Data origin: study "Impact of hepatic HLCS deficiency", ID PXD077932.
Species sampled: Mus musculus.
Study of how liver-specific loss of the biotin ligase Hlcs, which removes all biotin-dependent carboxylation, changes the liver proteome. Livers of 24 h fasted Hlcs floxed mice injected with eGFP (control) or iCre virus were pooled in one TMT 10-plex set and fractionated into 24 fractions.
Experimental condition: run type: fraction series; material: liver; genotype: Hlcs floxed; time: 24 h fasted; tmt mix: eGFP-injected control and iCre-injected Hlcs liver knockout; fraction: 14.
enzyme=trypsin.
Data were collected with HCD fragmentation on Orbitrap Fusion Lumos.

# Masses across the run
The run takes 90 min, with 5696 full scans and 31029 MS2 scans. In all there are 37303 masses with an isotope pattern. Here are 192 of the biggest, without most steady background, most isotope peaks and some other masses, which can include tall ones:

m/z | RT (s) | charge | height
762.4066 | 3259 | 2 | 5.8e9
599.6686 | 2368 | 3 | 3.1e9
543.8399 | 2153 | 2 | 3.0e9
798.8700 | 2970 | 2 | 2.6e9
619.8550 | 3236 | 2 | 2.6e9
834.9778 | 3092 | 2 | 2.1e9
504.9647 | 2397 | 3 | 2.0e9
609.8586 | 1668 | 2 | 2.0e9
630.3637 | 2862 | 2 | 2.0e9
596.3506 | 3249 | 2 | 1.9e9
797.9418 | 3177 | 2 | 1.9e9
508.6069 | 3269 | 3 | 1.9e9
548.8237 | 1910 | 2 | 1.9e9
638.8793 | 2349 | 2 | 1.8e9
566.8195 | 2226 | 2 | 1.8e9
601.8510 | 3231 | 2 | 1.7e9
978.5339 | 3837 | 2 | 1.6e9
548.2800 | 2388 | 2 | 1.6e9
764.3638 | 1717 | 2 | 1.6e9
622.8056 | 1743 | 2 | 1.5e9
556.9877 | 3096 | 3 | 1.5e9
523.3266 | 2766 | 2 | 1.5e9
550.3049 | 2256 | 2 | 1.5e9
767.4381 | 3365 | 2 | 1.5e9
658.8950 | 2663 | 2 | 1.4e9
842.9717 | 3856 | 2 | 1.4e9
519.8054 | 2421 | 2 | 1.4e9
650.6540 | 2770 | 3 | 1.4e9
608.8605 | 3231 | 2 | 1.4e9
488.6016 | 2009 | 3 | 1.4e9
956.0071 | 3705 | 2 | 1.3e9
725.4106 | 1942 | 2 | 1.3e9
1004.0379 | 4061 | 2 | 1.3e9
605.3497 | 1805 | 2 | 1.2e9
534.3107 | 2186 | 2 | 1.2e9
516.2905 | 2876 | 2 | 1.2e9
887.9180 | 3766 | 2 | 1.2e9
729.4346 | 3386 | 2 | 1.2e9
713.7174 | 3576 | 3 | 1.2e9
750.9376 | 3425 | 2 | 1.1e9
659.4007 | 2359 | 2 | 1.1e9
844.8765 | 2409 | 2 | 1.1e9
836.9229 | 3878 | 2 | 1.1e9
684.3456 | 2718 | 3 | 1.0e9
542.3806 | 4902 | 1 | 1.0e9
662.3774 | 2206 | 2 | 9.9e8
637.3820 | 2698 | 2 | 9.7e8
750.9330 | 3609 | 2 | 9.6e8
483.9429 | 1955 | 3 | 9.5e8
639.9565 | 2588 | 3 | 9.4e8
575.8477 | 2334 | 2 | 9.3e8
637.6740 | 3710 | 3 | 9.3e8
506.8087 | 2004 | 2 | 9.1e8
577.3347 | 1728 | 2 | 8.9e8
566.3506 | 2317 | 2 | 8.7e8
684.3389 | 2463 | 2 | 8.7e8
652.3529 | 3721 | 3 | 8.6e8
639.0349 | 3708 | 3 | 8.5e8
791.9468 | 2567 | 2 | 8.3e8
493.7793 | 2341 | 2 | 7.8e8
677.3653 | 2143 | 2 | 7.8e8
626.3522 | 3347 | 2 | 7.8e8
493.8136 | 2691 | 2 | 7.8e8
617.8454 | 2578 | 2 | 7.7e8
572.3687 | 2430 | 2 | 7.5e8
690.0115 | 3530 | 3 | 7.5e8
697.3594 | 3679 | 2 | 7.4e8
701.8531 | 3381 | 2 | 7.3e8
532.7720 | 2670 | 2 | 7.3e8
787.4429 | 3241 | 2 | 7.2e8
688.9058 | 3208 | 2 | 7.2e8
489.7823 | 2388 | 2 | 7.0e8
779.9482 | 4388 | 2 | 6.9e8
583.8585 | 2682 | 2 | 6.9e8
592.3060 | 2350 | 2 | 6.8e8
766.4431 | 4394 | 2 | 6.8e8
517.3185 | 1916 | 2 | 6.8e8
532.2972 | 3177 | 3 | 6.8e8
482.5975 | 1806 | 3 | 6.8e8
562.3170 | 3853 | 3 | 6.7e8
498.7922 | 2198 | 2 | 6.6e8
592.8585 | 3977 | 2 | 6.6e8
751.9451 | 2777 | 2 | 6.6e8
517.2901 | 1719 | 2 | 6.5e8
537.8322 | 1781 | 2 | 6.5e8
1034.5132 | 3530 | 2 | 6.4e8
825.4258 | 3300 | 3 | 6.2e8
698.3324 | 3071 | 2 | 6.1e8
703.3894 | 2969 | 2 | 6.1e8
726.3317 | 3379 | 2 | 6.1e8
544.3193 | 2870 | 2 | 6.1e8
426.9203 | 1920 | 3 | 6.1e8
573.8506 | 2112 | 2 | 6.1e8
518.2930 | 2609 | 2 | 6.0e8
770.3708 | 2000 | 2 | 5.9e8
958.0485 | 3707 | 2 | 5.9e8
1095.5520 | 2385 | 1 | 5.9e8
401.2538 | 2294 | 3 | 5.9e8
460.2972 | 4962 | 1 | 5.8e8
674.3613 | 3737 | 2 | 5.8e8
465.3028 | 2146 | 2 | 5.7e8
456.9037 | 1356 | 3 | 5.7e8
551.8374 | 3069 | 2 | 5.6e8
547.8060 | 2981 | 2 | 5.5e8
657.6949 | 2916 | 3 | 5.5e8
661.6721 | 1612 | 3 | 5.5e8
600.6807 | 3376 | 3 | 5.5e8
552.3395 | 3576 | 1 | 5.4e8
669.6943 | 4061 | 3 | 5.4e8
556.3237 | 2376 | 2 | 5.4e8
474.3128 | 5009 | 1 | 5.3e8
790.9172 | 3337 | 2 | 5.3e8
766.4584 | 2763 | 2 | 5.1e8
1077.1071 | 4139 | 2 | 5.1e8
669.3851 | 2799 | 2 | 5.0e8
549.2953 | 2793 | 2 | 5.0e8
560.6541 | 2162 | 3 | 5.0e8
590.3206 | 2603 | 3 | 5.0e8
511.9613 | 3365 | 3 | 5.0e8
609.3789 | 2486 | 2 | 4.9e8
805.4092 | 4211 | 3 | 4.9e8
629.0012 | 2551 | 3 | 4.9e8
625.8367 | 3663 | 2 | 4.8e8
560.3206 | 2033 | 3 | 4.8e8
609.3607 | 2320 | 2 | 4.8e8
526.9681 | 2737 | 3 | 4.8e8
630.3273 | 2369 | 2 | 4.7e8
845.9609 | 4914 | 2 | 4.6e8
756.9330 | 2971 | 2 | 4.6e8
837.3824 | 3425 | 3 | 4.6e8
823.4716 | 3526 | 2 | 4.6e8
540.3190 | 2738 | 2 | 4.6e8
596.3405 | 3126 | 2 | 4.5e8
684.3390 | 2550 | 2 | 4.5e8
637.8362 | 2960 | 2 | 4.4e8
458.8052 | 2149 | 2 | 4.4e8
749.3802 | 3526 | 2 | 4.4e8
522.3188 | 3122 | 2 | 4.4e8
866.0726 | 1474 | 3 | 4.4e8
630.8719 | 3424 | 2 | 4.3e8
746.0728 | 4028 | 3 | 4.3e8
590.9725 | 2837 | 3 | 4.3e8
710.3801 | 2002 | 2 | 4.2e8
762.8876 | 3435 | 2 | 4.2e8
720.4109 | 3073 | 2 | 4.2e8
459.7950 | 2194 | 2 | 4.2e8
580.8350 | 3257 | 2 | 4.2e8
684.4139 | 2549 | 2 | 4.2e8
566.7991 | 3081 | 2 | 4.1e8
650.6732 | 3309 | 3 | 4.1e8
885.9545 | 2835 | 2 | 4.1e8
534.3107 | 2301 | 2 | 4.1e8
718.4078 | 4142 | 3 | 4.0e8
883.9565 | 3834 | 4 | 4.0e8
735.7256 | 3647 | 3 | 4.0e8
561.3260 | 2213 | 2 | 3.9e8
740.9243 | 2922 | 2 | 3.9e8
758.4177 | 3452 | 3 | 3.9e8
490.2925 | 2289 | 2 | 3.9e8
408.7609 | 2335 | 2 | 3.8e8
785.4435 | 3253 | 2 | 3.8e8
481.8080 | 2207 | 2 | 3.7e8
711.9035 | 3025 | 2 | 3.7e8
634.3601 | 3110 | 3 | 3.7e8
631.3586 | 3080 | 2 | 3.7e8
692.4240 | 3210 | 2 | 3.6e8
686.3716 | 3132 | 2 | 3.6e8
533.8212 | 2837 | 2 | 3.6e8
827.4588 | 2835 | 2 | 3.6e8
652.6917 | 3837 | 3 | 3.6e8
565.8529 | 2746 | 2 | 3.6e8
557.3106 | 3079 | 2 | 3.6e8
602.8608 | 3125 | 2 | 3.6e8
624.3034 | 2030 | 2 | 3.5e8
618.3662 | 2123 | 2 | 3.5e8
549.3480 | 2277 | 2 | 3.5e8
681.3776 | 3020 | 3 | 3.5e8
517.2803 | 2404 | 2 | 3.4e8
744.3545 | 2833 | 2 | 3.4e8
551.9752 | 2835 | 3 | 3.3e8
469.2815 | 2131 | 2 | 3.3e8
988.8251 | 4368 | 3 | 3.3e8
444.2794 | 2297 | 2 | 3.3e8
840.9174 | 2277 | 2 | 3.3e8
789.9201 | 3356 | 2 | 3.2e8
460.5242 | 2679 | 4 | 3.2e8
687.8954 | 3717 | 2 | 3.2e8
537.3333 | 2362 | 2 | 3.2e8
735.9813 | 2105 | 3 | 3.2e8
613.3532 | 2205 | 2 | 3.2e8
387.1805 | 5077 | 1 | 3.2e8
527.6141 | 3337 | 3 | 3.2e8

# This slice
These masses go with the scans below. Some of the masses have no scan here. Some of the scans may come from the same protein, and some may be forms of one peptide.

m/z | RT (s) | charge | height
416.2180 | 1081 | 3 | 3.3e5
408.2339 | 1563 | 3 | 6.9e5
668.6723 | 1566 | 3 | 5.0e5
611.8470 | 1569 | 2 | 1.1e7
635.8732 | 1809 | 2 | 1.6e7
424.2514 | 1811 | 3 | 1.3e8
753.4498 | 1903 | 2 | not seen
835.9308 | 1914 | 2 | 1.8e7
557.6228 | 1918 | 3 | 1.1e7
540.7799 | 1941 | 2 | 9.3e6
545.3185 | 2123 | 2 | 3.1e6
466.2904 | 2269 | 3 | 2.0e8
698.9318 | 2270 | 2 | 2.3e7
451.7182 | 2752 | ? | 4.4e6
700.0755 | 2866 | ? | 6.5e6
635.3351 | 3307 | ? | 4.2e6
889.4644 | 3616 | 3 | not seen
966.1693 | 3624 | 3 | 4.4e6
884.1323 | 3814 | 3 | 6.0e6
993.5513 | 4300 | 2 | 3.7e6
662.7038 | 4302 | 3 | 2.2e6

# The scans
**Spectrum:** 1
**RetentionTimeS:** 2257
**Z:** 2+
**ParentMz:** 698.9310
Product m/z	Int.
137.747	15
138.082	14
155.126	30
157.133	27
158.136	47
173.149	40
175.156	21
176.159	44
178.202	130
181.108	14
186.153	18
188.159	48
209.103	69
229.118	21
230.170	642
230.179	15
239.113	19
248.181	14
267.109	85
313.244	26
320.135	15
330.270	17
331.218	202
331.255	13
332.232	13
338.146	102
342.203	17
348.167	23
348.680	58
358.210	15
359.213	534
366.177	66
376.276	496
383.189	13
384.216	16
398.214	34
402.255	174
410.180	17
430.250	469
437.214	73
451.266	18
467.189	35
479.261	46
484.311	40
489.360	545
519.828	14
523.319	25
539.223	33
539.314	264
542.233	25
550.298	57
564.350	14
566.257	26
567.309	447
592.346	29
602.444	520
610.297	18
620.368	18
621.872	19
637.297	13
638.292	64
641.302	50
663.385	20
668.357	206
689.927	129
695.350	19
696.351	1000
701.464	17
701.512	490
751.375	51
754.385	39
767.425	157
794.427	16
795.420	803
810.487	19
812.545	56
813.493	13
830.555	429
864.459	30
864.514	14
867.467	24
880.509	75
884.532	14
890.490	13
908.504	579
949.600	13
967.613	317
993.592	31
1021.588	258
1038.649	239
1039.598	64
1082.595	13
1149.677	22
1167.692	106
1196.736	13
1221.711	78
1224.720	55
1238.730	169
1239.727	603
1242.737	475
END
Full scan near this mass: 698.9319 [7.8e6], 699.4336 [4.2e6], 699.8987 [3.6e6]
First choice: (tmt)-EAHEVILK(tmt) (prob. 99%)
From: Glutathione S-transferase theta-1 (Gstt1, Q64471)
What each peak is: {"376.28": "y1", "489.36": "y2", "602.44": "y3", "701.51": "y4", "830.56": "y5", "967.61": "y6", "484.31": "y6^2", "1038.65": "y7", "519.83": "y7^2", "359.21": "b1", "430.25": "b2", "567.31": "b3", "696.35": "b4", "348.68": "b4^2", "795.42": "b5", "398.21": "b5^2", "908.50": "b6", "1021.59": "b7", "812.55": "y5-18", "949.60": "y6-18", "890.49": "b6-18", "331.22": "a1", "402.26": "a2", "539.31": "a3", "668.36": "a4", "767.43": "a5", "880.51": "a6", "993.59": "a7", "689.93": "p-18^2", "181.11": "internal AH-28", "209.10": "internal AH", "229.12": "internal EV", "239.11": "internal HE-28", "267.11": "internal HE", "320.14": "internal AHE-18", "338.15": "internal AHE", "342.20": "internal EVI", "348.17": "internal HEV-18", "366.18": "internal HEV", "437.21": "internal AHEV", "479.26": "internal HEVI", "230.17": "intact tag"}

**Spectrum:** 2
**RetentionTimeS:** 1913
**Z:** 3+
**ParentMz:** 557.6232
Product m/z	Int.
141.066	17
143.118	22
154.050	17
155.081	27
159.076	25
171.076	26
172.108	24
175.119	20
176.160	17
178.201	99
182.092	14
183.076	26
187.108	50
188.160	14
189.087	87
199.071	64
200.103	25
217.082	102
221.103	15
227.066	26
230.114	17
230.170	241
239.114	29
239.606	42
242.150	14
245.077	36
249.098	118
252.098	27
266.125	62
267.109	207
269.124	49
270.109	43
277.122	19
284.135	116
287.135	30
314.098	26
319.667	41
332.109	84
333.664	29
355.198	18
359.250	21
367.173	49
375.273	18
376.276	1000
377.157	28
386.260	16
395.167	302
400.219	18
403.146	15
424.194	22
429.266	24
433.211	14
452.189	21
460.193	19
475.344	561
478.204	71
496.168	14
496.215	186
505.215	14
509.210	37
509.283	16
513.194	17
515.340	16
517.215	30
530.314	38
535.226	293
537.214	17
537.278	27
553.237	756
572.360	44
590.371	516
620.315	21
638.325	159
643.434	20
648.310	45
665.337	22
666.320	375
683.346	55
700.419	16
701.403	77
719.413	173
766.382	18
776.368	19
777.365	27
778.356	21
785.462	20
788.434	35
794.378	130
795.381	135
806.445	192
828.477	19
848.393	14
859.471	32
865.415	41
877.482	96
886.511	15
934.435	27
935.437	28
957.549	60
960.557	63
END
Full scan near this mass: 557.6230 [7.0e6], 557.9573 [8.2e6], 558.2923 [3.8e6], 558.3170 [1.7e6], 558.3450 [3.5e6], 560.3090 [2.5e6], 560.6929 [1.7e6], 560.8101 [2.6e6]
First choice: (ac)-SHQTGIQASEDVK(tmt) (prob. 99%)
From: Twinfilin-1 (Twf1, Q91YR1)
What each peak is: {"376.28": "y1", "475.34": "y2", "590.37": "y3", "719.41": "y4", "806.45": "y5", "877.48": "y6", "267.11": "b2", "395.17": "b3", "496.22": "b4", "553.24": "b5", "277.12": "b5^2", "666.32": "b6", "333.66": "b6^2", "794.38": "b7", "865.42": "b8", "433.21": "b8^2", "359.25": "y1-17", "572.36": "y3-18", "701.40": "y4-18", "788.43": "y5-18", "859.47": "y6-18", "249.10": "b2-18", "377.16": "b3-18", "478.20": "b4-18", "239.61": "b4-18^2", "535.23": "b5-18", "648.31": "b6-18", "776.37": "b7-18", "848.39": "b8-17", "934.44": "b9-18", "239.11": "a2", "367.17": "a3", "638.33": "a6", "766.38": "a7", "141.07": "internal TG-18", "159.08": "internal TG", "172.11": "internal QA-28", "189.09": "internal SE-28", "199.07": "internal SE-18", "200.10": "internal QA", "217.08": "internal SE", "227.07": "internal ED-18", "230.11": "internal QT", "242.15": "internal IQ", "245.08": "internal ED", "266.13": "internal HQ", "269.12": "internal QTG-18", "287.14": "internal QTG", "314.10": "internal SED-18", "332.11": "internal SED", "400.22": "internal QTGI", "403.15": "internal ASED", "424.19": "internal HQTG", "230.17": "intact tag", "795.38": "b7 M+1", "935.44": "b9-18 M+1"}
Probably mixed in: (tmt)-TLAGQQIR (2+, m/z 558.34): y1 175.12, b3 515.34, b5 700.42, y7 785.46, b6 828.48

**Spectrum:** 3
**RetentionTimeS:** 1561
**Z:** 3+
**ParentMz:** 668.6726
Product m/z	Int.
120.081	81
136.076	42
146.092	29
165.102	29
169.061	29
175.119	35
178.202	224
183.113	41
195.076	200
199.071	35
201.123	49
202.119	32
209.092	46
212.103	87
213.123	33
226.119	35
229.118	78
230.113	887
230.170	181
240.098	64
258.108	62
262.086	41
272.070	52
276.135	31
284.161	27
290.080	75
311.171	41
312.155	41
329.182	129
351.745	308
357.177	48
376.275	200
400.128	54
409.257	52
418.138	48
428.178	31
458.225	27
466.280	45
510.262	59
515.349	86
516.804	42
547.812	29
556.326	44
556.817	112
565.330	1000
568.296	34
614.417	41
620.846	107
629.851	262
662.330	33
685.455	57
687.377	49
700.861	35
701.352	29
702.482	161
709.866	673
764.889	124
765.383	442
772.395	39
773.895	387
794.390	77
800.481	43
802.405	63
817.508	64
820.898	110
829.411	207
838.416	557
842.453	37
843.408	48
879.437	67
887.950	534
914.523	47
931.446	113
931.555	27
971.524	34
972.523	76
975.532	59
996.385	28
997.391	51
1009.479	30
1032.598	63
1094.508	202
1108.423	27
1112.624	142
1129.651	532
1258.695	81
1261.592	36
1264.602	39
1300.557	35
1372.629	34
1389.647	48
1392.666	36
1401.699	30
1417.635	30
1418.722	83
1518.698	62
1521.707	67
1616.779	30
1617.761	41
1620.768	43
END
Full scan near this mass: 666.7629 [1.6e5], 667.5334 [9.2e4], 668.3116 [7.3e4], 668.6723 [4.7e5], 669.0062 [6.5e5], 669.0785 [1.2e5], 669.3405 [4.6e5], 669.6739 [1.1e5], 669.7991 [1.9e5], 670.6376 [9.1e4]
First choice: TQVEQC(cam)EPTNDAVRK(tmt) (prob. 99%)
From: Glycogen [starch] synthase, liver (Gys2, Q8VCB3)
What each peak is: {"376.28": "y1", "702.48": "y4", "351.75": "y4^2", "817.51": "y5", "409.26": "y5^2", "931.56": "y6", "466.28": "y6^2", "1032.60": "y7", "516.80": "y7^2", "1129.65": "y8", "565.33": "y8^2", "1258.70": "y9", "629.85": "y9^2", "1418.72": "y10", "709.87": "y10^2", "773.90": "y11^2", "838.42": "y12^2", "887.95": "y13^2", "230.11": "b2", "329.18": "b3", "458.23": "b4", "515.35": "y2-17", "614.42": "y3-17", "685.46": "y4-17", "800.48": "y5-17", "914.52": "y6-17", "1112.62": "y8-17", "556.33": "y8-18^2", "556.82": "y8-17^2", "620.85": "y9-18^2", "1401.70": "y10-17", "700.86": "y10-18^2", "701.35": "y10-17^2", "764.89": "y11-18^2", "765.38": "y11-17^2", "829.41": "y12-18^2", "879.44": "y13-17^2", "212.10": "b2-18", "311.17": "b3-18", "312.16": "b3-17", "202.12": "a2", "201.12": "internal VE-28", "229.12": "internal VE", "240.10": "internal EQ-18", "258.11": "internal EQ", "262.09": "internal C(cam)E-28", "272.07": "internal C(cam)E-18", "290.08": "internal C(cam)E", "357.18": "internal QVE", "400.13": "internal EQC(cam)-18", "418.14": "internal EQC(cam)", "428.18": "internal PTND", "230.17": "intact tag"}

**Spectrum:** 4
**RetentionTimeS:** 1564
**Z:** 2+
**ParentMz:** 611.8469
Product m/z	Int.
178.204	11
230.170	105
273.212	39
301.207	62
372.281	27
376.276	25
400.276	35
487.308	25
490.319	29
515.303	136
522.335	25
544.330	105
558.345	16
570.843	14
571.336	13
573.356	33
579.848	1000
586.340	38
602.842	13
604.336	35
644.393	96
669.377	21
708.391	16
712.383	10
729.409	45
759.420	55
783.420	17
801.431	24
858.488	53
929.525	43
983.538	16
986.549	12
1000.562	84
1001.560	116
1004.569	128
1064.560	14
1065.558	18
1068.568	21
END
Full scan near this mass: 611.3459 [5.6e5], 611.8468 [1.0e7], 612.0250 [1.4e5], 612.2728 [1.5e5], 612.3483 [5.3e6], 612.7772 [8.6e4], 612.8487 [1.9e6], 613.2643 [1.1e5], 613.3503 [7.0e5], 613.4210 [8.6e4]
First choice: (tmt)-AVDAM(ox)NK(tmt) (prob. 99%)
From: Glycogen [starch] synthase, liver (Gys2, Q8VCB3)
What each peak is: {"376.28": "y1", "490.32": "y2", "708.39": "y4", "301.21": "b1", "400.28": "b2", "515.30": "b3", "586.34": "b4", "573.36": "y3-64", "644.39": "y4-64", "759.42": "y5-64", "858.49": "y6-64", "669.38": "b5-64", "783.42": "b6-64", "273.21": "a1", "372.28": "a2", "487.31": "a3", "558.35": "a4", "579.85": "p-64^2", "602.84": "p-18^2", "230.17": "intact tag"}

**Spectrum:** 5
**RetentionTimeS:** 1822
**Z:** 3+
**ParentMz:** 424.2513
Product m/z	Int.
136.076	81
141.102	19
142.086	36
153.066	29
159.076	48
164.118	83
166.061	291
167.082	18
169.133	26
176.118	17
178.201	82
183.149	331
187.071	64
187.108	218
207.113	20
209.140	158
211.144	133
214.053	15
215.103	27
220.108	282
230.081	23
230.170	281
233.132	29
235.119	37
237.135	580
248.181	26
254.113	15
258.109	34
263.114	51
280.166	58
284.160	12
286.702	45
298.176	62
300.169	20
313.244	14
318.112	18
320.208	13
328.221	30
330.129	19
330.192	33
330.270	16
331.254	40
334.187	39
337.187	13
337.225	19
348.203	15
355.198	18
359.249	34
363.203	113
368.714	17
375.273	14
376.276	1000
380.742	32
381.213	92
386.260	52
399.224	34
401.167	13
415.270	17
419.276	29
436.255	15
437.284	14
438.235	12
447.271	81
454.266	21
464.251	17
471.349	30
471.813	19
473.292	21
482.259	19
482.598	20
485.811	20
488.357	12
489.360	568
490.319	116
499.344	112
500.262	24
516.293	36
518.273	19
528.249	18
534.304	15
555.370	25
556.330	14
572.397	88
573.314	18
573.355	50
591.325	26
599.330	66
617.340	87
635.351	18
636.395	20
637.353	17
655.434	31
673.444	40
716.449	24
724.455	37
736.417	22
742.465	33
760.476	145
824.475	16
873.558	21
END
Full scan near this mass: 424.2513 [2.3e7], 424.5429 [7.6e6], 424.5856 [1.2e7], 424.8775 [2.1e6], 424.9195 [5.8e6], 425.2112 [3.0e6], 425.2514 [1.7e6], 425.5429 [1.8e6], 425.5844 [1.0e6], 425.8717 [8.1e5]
First choice: VHPISTM(ox)IK(tmt) (prob. 99%)
From: L-lactate dehydrogenase A chain (Ldha, P06151)
What each peak is: {"376.28": "y1", "489.36": "y2", "636.40": "y3", "824.48": "y5", "237.14": "b2", "334.19": "b3", "447.27": "b4", "534.30": "b5", "635.35": "b6", "359.25": "y1-17", "471.35": "y2-18", "572.40": "y3-64", "673.44": "y4-64", "760.48": "y5-64", "873.56": "y6-64", "516.29": "b5-18", "617.34": "b6-18", "209.14": "a2", "419.28": "a4", "280.17": "internal PIS-18", "298.18": "internal PIS", "348.20": "internal HPI", "399.22": "internal PIST", "230.17": "intact tag"}

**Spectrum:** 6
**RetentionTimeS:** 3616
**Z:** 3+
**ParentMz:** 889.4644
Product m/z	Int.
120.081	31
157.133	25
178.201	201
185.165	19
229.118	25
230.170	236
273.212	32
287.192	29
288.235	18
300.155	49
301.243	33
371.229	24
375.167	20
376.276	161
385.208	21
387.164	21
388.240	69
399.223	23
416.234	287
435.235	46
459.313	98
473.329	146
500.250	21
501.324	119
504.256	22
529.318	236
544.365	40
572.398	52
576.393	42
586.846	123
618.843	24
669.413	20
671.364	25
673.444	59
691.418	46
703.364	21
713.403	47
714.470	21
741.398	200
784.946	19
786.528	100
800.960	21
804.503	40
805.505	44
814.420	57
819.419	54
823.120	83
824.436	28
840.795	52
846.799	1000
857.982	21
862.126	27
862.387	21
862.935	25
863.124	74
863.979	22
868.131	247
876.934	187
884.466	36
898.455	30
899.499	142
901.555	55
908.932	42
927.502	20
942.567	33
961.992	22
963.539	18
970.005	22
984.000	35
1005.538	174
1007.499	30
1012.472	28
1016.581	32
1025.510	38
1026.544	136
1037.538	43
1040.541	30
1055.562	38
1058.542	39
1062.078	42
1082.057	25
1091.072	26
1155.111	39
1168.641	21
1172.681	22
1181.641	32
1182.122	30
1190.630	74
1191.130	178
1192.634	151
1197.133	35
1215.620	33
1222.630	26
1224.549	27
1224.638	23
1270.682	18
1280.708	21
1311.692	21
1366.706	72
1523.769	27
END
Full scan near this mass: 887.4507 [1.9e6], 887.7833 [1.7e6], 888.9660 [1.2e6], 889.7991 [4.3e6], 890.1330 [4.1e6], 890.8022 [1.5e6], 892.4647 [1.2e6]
First choice: (tmt)-GEIPDM(ox)NSILDRDDLTIM(ox)K(tmt) (prob. 90%)
From: Glycogen [starch] synthase, liver (Gys2, Q8VCB3)
What each peak is: {"376.28": "y1", "618.84": "y8^2", "287.19": "b1", "416.23": "b2", "529.32": "b3", "741.40": "b5", "908.93": "b14^2", "459.31": "y2-64", "572.40": "y3-64", "673.44": "y4-64", "786.53": "y5-64", "901.56": "y6-64", "1016.58": "y7-64", "1172.68": "y8-64", "586.85": "y8-64^2", "824.44": "b6-64", "1025.51": "b8-64", "1366.71": "b11-64", "388.24": "a2", "501.32": "a3", "713.40": "a5", "868.13": "p-64^3", "230.17": "intact tag"}

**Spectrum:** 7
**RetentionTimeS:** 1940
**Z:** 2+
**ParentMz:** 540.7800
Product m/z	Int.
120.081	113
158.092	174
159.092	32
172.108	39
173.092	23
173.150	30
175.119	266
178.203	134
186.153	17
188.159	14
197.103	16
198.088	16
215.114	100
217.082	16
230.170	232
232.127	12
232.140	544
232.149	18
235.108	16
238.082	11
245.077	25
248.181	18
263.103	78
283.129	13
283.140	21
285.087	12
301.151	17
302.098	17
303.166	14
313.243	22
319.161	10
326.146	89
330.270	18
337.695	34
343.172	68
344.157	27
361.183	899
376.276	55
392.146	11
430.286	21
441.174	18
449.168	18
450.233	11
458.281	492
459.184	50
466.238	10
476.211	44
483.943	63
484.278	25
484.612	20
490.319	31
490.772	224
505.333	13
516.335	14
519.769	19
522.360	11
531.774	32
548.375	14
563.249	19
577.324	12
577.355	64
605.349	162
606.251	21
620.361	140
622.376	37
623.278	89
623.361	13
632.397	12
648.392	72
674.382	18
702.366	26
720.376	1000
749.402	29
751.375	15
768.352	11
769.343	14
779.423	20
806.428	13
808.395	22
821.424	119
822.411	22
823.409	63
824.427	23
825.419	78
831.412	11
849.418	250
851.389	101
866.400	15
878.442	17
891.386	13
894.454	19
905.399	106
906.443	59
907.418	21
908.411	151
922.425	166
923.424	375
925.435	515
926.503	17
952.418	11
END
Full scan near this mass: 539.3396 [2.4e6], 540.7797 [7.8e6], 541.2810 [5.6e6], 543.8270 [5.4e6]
First choice: (tmt)-FLDDEGR (prob. 65%)
What each peak is: {"175.12": "y1", "232.14": "y2", "361.18": "y3", "476.21": "y4", "490.32": "b2", "605.35": "b3", "720.38": "b4", "849.42": "b5", "906.44": "b6", "158.09": "y1-17", "215.11": "y2-17", "343.17": "y3-18", "344.16": "y3-17", "459.18": "y4-17", "702.37": "b4-18", "831.41": "b5-18", "577.36": "a3", "821.42": "a5", "878.44": "a6", "531.77": "p-18^2", "217.08": "internal DE-28", "245.08": "internal DE", "302.10": "internal DEG", "120.08": "imm F", "230.17": "intact tag"}

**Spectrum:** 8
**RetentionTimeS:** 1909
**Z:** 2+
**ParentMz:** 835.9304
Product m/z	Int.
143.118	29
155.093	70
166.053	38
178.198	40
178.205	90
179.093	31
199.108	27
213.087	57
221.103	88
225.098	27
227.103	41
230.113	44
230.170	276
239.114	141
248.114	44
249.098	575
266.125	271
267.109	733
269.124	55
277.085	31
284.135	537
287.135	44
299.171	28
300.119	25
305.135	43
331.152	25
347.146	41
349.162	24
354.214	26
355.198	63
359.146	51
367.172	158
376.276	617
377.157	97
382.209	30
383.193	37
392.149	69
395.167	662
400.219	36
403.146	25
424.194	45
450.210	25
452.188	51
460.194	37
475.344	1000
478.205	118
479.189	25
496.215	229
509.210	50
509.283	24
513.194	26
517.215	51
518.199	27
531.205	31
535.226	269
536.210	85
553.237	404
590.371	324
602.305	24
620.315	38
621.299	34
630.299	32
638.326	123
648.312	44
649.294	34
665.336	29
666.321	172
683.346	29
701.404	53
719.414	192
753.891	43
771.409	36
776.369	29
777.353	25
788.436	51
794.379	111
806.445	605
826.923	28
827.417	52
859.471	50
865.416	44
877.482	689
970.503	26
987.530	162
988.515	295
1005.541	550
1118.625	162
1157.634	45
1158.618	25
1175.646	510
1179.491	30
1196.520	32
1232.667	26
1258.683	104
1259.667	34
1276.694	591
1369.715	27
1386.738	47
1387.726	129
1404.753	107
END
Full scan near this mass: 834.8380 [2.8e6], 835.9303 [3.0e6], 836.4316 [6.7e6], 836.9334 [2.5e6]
The same neutral mass as scan 2, at another charge and at about the same time. The peaks in common include scan 2's b7, b8, y1, y2, y3, y4, y5 and y6.
First choice: (ac)-SHQTGIQASEDVK(tmt) (prob. 99%)
From: Twinfilin-1 (Twf1, Q91YR1)
What each peak is: {"376.28": "y1", "475.34": "y2", "590.37": "y3", "719.41": "y4", "806.45": "y5", "877.48": "y6", "1005.54": "y7", "1118.63": "y8", "1175.65": "y9", "1276.69": "y10", "1404.75": "y11", "771.41": "y12^2", "267.11": "b2", "395.17": "b3", "496.22": "b4", "553.24": "b5", "666.32": "b6", "794.38": "b7", "865.42": "b8", "1196.52": "b11", "701.40": "y4-18", "788.44": "y5-18", "859.47": "y6-18", "987.53": "y7-18", "988.52": "y7-17", "1157.63": "y9-18", "1158.62": "y9-17", "1258.68": "y10-18", "1259.67": "y10-17", "1386.74": "y11-18", "1387.73": "y11-17", "249.10": "b2-18", "377.16": "b3-18", "478.21": "b4-18", "479.19": "b4-17", "535.23": "b5-18", "536.21": "b5-17", "648.31": "b6-18", "649.29": "b6-17", "776.37": "b7-18", "777.35": "b7-17", "1179.49": "b11-17", "239.11": "a2", "367.17": "a3", "638.33": "a6", "826.92": "p-18^2", "827.42": "p-17^2", "230.11": "internal QT", "266.13": "internal HQ", "269.12": "internal QTG-18", "287.14": "internal QTG", "299.17": "internal GIQ", "400.22": "internal QTGI", "403.15": "internal ASED", "424.19": "internal HQTG", "230.17": "intact tag"}

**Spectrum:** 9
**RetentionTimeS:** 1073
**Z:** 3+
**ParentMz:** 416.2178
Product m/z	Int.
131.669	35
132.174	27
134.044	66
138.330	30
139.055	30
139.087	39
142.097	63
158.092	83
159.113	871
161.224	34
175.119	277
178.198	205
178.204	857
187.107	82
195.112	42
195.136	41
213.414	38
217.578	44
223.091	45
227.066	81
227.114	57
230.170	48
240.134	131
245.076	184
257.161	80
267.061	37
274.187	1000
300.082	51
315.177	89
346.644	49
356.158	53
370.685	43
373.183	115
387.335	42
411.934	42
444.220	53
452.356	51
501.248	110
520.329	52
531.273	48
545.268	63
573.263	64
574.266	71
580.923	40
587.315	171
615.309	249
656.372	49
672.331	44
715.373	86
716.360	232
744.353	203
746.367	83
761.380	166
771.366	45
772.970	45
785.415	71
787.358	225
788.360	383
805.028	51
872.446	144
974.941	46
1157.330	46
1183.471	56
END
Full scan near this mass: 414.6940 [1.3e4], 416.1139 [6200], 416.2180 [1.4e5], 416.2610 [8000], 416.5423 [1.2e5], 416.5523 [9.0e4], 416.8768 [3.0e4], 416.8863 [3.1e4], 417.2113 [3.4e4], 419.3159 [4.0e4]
First choice: none found

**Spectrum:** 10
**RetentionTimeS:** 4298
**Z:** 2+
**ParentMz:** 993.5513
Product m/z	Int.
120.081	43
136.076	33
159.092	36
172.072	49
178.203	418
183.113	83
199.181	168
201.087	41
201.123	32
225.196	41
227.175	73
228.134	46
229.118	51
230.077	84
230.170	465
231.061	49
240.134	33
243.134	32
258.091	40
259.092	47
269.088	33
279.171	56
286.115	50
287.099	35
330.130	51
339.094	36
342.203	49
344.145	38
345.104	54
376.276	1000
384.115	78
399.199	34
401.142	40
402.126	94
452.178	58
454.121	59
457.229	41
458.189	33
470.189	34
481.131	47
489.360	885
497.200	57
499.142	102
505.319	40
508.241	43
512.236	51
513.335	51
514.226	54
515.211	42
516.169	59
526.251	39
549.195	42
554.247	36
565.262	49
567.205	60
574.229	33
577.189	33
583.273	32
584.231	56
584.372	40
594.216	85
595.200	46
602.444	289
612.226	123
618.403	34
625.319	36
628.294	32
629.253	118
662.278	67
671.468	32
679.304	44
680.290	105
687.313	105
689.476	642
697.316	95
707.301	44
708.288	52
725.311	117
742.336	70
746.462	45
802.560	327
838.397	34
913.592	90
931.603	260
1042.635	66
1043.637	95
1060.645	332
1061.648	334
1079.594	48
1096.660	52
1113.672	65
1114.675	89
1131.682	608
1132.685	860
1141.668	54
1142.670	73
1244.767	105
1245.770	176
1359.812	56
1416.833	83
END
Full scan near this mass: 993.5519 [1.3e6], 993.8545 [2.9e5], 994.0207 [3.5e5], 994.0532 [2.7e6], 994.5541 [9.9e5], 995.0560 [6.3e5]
First choice: LLDDNGNIAEELSILK(tmt) (prob. 99%)
From: Selenoprotein F (Selenof, Q9ERR7)
What each peak is: {"376.28": "y1", "489.36": "y2", "602.44": "y3", "689.48": "y4", "802.56": "y5", "931.60": "y6", "1060.65": "y7", "1131.68": "y8", "1244.77": "y9", "227.18": "b2", "342.20": "b3", "457.23": "b4", "628.29": "b6", "742.34": "b7", "671.47": "y4-18", "913.59": "y6-18", "1042.64": "y7-18", "1113.67": "y8-18", "554.25": "b5-17", "725.31": "b7-17", "838.40": "b8-17", "199.18": "a2", "172.07": "internal NG", "183.11": "internal LS-18", "201.09": "internal AE", "201.12": "internal LS", "228.13": "internal NI", "229.12": "internal LD", "230.08": "internal DN", "231.06": "internal DD", "243.13": "internal EL", "259.09": "internal EE", "286.12": "internal NGN", "287.10": "internal DNG", "330.13": "internal AEE", "344.15": "internal LDD", "345.10": "internal DDN", "399.20": "internal NGNI", "401.14": "internal DNGN", "402.13": "internal DDNG", "458.19": "internal LDDN", "230.17": "intact tag", "1061.65": "y7 M+1", "1114.68": "y8-18 M+1"}

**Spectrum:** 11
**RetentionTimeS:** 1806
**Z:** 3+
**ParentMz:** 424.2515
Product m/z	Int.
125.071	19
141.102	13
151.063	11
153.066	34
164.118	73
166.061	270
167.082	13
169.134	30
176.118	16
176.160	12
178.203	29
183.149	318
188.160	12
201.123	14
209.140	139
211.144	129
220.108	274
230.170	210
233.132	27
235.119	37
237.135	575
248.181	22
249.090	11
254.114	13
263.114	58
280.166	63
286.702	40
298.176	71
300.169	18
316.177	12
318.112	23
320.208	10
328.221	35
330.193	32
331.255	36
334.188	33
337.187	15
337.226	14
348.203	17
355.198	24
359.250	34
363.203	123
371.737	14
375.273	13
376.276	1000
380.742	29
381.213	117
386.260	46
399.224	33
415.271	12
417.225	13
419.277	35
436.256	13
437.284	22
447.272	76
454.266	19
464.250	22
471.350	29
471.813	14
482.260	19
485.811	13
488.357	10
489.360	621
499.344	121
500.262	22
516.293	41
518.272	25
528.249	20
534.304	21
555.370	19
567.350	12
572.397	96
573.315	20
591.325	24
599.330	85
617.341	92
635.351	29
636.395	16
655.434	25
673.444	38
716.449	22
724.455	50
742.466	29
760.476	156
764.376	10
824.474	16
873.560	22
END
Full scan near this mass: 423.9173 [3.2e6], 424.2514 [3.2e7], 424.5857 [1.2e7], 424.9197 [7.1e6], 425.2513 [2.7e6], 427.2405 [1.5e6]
Same precursor as scan 5 and at about the same time. The peaks in common include that scan's b3, b4, b5, b6, y1, y2, y3 and y5.
First choice: VHPISTM(ox)IK(tmt) (prob. 99%)
From: L-lactate dehydrogenase A chain (Ldha, P06151)
What each peak is: {"376.28": "y1", "489.36": "y2", "636.40": "y3", "824.47": "y5", "237.14": "b2", "334.19": "b3", "447.27": "b4", "534.30": "b5", "635.35": "b6", "359.25": "y1-17", "471.35": "y2-18", "572.40": "y3-64", "673.44": "y4-64", "760.48": "y5-64", "873.56": "y6-64", "316.18": "b3-18", "516.29": "b5-18", "617.34": "b6-18", "764.38": "b7-18", "209.14": "a2", "419.28": "a4", "183.15": "internal PI-28", "201.12": "internal IS", "211.14": "internal PI", "235.12": "internal HP", "249.09": "internal TM(ox)", "280.17": "internal PIS-18", "298.18": "internal PIS", "348.20": "internal HPI", "399.22": "internal PIST", "230.17": "intact tag"}

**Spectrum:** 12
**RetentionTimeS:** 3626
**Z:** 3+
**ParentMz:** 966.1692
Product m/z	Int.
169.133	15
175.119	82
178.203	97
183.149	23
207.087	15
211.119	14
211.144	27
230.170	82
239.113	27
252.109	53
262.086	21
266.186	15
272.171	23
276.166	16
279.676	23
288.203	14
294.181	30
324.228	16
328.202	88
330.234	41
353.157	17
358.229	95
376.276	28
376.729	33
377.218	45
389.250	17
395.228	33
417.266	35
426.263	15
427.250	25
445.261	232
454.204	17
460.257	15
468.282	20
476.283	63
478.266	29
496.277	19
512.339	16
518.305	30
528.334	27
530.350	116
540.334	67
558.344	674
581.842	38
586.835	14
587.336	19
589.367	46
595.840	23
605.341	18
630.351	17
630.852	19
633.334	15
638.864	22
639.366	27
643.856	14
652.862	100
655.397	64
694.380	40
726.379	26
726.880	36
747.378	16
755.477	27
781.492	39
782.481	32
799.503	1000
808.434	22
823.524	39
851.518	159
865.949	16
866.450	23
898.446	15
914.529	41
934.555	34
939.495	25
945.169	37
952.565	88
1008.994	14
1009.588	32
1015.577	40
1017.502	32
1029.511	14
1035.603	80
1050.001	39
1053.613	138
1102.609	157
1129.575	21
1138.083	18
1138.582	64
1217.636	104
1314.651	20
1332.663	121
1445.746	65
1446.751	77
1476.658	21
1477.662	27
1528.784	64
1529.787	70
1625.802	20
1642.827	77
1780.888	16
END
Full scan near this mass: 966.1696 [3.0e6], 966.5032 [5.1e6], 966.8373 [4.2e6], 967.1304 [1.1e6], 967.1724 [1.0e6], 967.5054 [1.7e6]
First choice: (tmt)-QSLPPVTTHNM(ox)IDDSTDPILSTIR (prob. 99%)
From: Glycogen [starch] synthase, liver (Gys2, Q8VCB3)
What each peak is: {"175.12": "y1", "288.20": "y2", "389.25": "y3", "476.28": "y4", "589.37": "y5", "799.50": "y7", "914.53": "y8", "1015.58": "y9", "1102.61": "y10", "1217.64": "y11", "1332.66": "y12", "1445.75": "y13", "358.23": "b1", "445.26": "b2", "558.34": "b3", "655.40": "b4", "851.52": "b6", "952.57": "b7", "1053.61": "b8", "595.84": "b9^2", "652.86": "b10^2", "726.38": "b11^2", "781.49": "y7-18", "782.48": "y7-17", "1314.65": "y12-18", "1528.78": "y14-64", "1642.83": "y15-64", "427.25": "b2-18", "540.33": "b3-18", "934.56": "b7-18", "1035.60": "b8-18", "586.84": "b9-18^2", "643.86": "b10-18^2", "330.23": "a1", "417.27": "a2", "530.35": "a3", "823.52": "a6", "183.15": "internal LP-28", "211.12": "internal TH-28", "211.14": "internal LP", "239.11": "internal TH", "252.11": "internal HN", "262.09": "internal NM(ox)", "294.18": "internal PPV", "324.23": "internal PIL", "353.16": "internal THN", "395.23": "internal SLPP", "454.20": "internal TTHN", "496.28": "internal PPVTT", "633.33": "internal PPVTTH", "230.17": "intact tag", "587.34": "b9-18^2 M+1", "726.88": "b11^2 M+1", "1446.75": "y13 M+1", "1529.79": "y14-64 M+1"}

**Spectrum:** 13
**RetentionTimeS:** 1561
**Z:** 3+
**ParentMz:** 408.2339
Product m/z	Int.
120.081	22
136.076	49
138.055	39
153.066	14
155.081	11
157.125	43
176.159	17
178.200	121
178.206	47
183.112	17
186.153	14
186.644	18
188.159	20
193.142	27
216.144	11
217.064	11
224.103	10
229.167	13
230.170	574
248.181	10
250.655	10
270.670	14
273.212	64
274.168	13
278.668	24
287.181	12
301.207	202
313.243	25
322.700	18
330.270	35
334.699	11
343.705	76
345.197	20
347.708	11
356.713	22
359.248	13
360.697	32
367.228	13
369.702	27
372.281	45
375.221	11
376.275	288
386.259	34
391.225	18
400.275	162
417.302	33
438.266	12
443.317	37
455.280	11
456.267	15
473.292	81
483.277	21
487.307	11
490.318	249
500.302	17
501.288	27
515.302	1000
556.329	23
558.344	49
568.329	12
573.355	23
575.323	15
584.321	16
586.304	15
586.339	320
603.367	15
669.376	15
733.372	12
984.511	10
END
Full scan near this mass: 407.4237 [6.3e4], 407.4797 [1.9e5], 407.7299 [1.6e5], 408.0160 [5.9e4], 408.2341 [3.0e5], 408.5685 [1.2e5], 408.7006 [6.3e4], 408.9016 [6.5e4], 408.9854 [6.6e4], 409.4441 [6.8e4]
The same neutral mass as scan 4, at another charge and at about the same time. Shared peaks include that scan's b1, b2, b3, b4, y1 and y2.
First choice: (tmt)-AVDAM(ox)NK(tmt) (prob. 99%)
From: Glycogen [starch] synthase, liver (Gys2, Q8VCB3)
What each peak is: {"376.28": "y1", "490.32": "y2", "301.21": "b1", "400.28": "b2", "515.30": "b3", "586.34": "b4", "733.37": "b5", "359.25": "y1-17", "473.29": "y2-17", "573.36": "y3-64", "568.33": "b4-18", "669.38": "b5-64", "273.21": "a1", "372.28": "a2", "487.31": "a3", "558.34": "a4", "230.17": "intact tag"}

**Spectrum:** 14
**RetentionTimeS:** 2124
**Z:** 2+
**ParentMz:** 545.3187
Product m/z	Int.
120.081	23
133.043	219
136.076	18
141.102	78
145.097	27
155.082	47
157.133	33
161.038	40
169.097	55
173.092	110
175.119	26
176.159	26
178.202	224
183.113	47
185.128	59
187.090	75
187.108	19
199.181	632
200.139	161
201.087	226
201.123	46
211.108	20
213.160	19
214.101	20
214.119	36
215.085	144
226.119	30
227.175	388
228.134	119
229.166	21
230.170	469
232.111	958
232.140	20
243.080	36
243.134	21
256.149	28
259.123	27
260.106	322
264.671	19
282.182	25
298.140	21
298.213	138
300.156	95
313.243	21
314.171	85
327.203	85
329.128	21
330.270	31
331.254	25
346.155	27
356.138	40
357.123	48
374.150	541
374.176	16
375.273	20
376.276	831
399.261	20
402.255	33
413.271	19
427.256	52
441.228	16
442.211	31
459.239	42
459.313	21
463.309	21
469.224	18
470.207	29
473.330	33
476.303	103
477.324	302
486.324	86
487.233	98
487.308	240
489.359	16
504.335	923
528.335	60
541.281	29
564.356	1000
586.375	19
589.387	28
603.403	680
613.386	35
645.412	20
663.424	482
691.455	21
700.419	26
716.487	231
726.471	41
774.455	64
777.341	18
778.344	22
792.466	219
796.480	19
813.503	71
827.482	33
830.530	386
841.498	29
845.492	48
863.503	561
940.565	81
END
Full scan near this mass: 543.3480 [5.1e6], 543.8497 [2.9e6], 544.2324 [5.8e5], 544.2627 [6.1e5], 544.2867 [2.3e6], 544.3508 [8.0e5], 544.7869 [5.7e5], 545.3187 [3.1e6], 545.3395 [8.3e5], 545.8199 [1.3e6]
First choice: C(cam)VNLVQK(tmt) (prob. 99%)
From: Transportin-1 (Tnpo1, Q8BFY9)
What each peak is: {"376.28": "y1", "504.34": "y2", "603.40": "y3", "716.49": "y4", "830.53": "y5", "260.11": "b2", "374.15": "b3", "487.23": "b4", "486.32": "y2-18", "487.31": "y2-17", "586.38": "y3-17", "813.50": "y5-17", "356.14": "b3-18", "357.12": "b3-17", "469.22": "b4-18", "470.21": "b4-17", "133.04": "a1", "232.11": "a2", "346.16": "a3", "459.24": "a4", "200.14": "internal NL-28", "213.16": "internal LV", "214.12": "internal VN", "228.13": "internal NL", "327.20": "internal VNL", "230.17": "intact tag"}

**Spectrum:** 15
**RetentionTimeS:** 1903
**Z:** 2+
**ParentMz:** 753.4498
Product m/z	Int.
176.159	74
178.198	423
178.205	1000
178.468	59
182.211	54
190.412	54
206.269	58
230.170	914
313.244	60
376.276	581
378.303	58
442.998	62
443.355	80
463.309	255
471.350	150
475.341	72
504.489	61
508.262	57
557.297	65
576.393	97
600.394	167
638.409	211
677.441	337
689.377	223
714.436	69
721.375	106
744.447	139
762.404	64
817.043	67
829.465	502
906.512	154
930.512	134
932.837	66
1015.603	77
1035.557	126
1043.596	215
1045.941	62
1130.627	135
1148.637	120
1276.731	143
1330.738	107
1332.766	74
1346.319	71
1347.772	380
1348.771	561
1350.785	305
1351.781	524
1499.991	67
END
First choice: K(tmt)LENDTISK(tmt) (prob. 80%); (tmt)-KLENDTISK(tmt) (prob. 15%)
From: Coiled-coil domain-containing protein 6 (Ccdc6, D3YZP9)
What each peak is, assuming the first: {"376.28": "y1", "463.31": "y2", "576.39": "y3", "677.44": "y4", "906.51": "y6", "1035.56": "y7", "1148.64": "y8", "471.35": "b2", "600.39": "b3", "714.44": "b4", "829.47": "b5", "930.51": "b6", "1043.60": "b7", "1130.63": "b8", "443.36": "a2", "1015.60": "a7", "744.45": "p-18^2", "230.17": "intact tag"}

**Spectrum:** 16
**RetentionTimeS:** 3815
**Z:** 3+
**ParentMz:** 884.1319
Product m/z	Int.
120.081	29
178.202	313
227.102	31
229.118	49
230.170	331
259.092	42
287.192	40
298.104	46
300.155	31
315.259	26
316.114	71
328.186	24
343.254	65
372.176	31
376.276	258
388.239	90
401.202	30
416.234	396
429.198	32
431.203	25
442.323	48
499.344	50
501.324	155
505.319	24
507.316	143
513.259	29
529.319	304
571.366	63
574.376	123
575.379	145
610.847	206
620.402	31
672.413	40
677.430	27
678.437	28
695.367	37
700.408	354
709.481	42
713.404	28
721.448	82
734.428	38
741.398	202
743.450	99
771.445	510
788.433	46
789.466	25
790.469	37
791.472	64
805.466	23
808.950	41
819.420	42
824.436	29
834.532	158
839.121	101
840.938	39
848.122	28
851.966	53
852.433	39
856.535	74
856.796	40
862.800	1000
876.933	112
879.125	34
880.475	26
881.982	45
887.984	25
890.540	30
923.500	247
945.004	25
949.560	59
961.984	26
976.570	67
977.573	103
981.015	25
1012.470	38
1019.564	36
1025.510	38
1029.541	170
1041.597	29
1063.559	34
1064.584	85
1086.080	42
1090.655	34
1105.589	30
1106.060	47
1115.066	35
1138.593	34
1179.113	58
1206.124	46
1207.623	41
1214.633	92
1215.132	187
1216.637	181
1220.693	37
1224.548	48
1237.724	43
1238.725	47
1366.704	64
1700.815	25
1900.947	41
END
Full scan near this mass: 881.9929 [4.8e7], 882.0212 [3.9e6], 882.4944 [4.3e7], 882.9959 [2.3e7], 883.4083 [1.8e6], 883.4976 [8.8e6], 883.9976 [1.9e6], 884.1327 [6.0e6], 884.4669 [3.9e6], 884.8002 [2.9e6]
Relative to scan 6, this peptide measures about 16.00 Da lighter. Shared peaks include that scan's b1, b2, b3, b5 and y1. Shifted by that mass, divided by the ion's charge: scan 6's y8^2 to 610.85.
First choice: (tmt)-GEIPDM(ox)NSILDRDDLTIMK(tmt) (prob. 99%)
From: Glycogen [starch] synthase, liver (Gys2, Q8VCB3)
What each peak is: {"376.28": "y1", "507.32": "y2", "620.40": "y3", "721.45": "y4", "834.53": "y5", "949.56": "y6", "1064.58": "y7", "1220.69": "y8", "610.85": "y8^2", "881.98": "y13^2", "287.19": "b1", "416.23": "b2", "529.32": "b3", "741.40": "b5", "824.44": "b6-64", "1025.51": "b8-64", "1138.59": "b9-64", "1366.70": "b11-64", "388.24": "a2", "501.32": "a3", "713.40": "a5", "862.80": "p-64^3", "230.17": "intact tag"}

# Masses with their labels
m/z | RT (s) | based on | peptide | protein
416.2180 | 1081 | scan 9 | unlabelled | -
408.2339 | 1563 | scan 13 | (tmt)-AVDAM(ox)NK(tmt) | Gys2
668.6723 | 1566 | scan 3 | TQVEQC(cam)EPTNDAVRK(tmt) | Gys2
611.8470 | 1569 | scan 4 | (tmt)-AVDAM(ox)NK(tmt) | Gys2
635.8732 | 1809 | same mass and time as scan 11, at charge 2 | VHPISTM(ox)IK(tmt) | Ldha
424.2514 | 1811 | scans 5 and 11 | VHPISTM(ox)IK(tmt) | Ldha
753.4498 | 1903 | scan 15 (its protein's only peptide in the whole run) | K(tmt)LENDTISK(tmt) (site uncertain) | Ccdc6 (rests on one peptide)
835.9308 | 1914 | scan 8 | (ac)-SHQTGIQASEDVK(tmt) | Twf1
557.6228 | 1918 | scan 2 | (ac)-SHQTGIQASEDVK(tmt) | Twf1
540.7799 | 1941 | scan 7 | (tmt)-FLDDEGR (uncertain) | -
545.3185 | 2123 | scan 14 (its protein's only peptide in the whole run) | C(cam)VNLVQK(tmt) | Tnpo1 (rests on one peptide)
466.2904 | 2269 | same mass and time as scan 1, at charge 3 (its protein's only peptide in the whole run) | (tmt)-EAHEVILK(tmt) | Gstt1 (rests on one peptide)
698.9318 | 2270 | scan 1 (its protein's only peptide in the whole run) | (tmt)-EAHEVILK(tmt) | Gstt1 (rests on one peptide)
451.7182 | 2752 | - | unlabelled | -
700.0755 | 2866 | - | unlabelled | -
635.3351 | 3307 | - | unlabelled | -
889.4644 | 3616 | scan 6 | (tmt)-GEIPDM(ox)NSILDRDDLTIM(ox)K(tmt) | Gys2
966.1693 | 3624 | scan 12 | (tmt)-QSLPPVTTHNM(ox)IDDSTDPILSTIR | Gys2
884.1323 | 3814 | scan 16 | (tmt)-GEIPDM(ox)NSILDRDDLTIMK(tmt) | Gys2
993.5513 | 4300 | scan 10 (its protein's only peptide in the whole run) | LLDDNGNIAEELSILK(tmt) | Selenof (rests on one peptide)
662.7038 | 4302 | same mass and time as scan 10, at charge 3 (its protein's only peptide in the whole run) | LLDDNGNIAEELSILK(tmt) | Selenof (rests on one peptide)

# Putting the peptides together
- Scans 3, 4, 6, 12, 13 and 16: 4 peptides of Glycogen [starch] synthase, liver (Gys2, Q8VCB3). These scans cover residues 76-97, 411-429 and 438-461 of its 704 residues.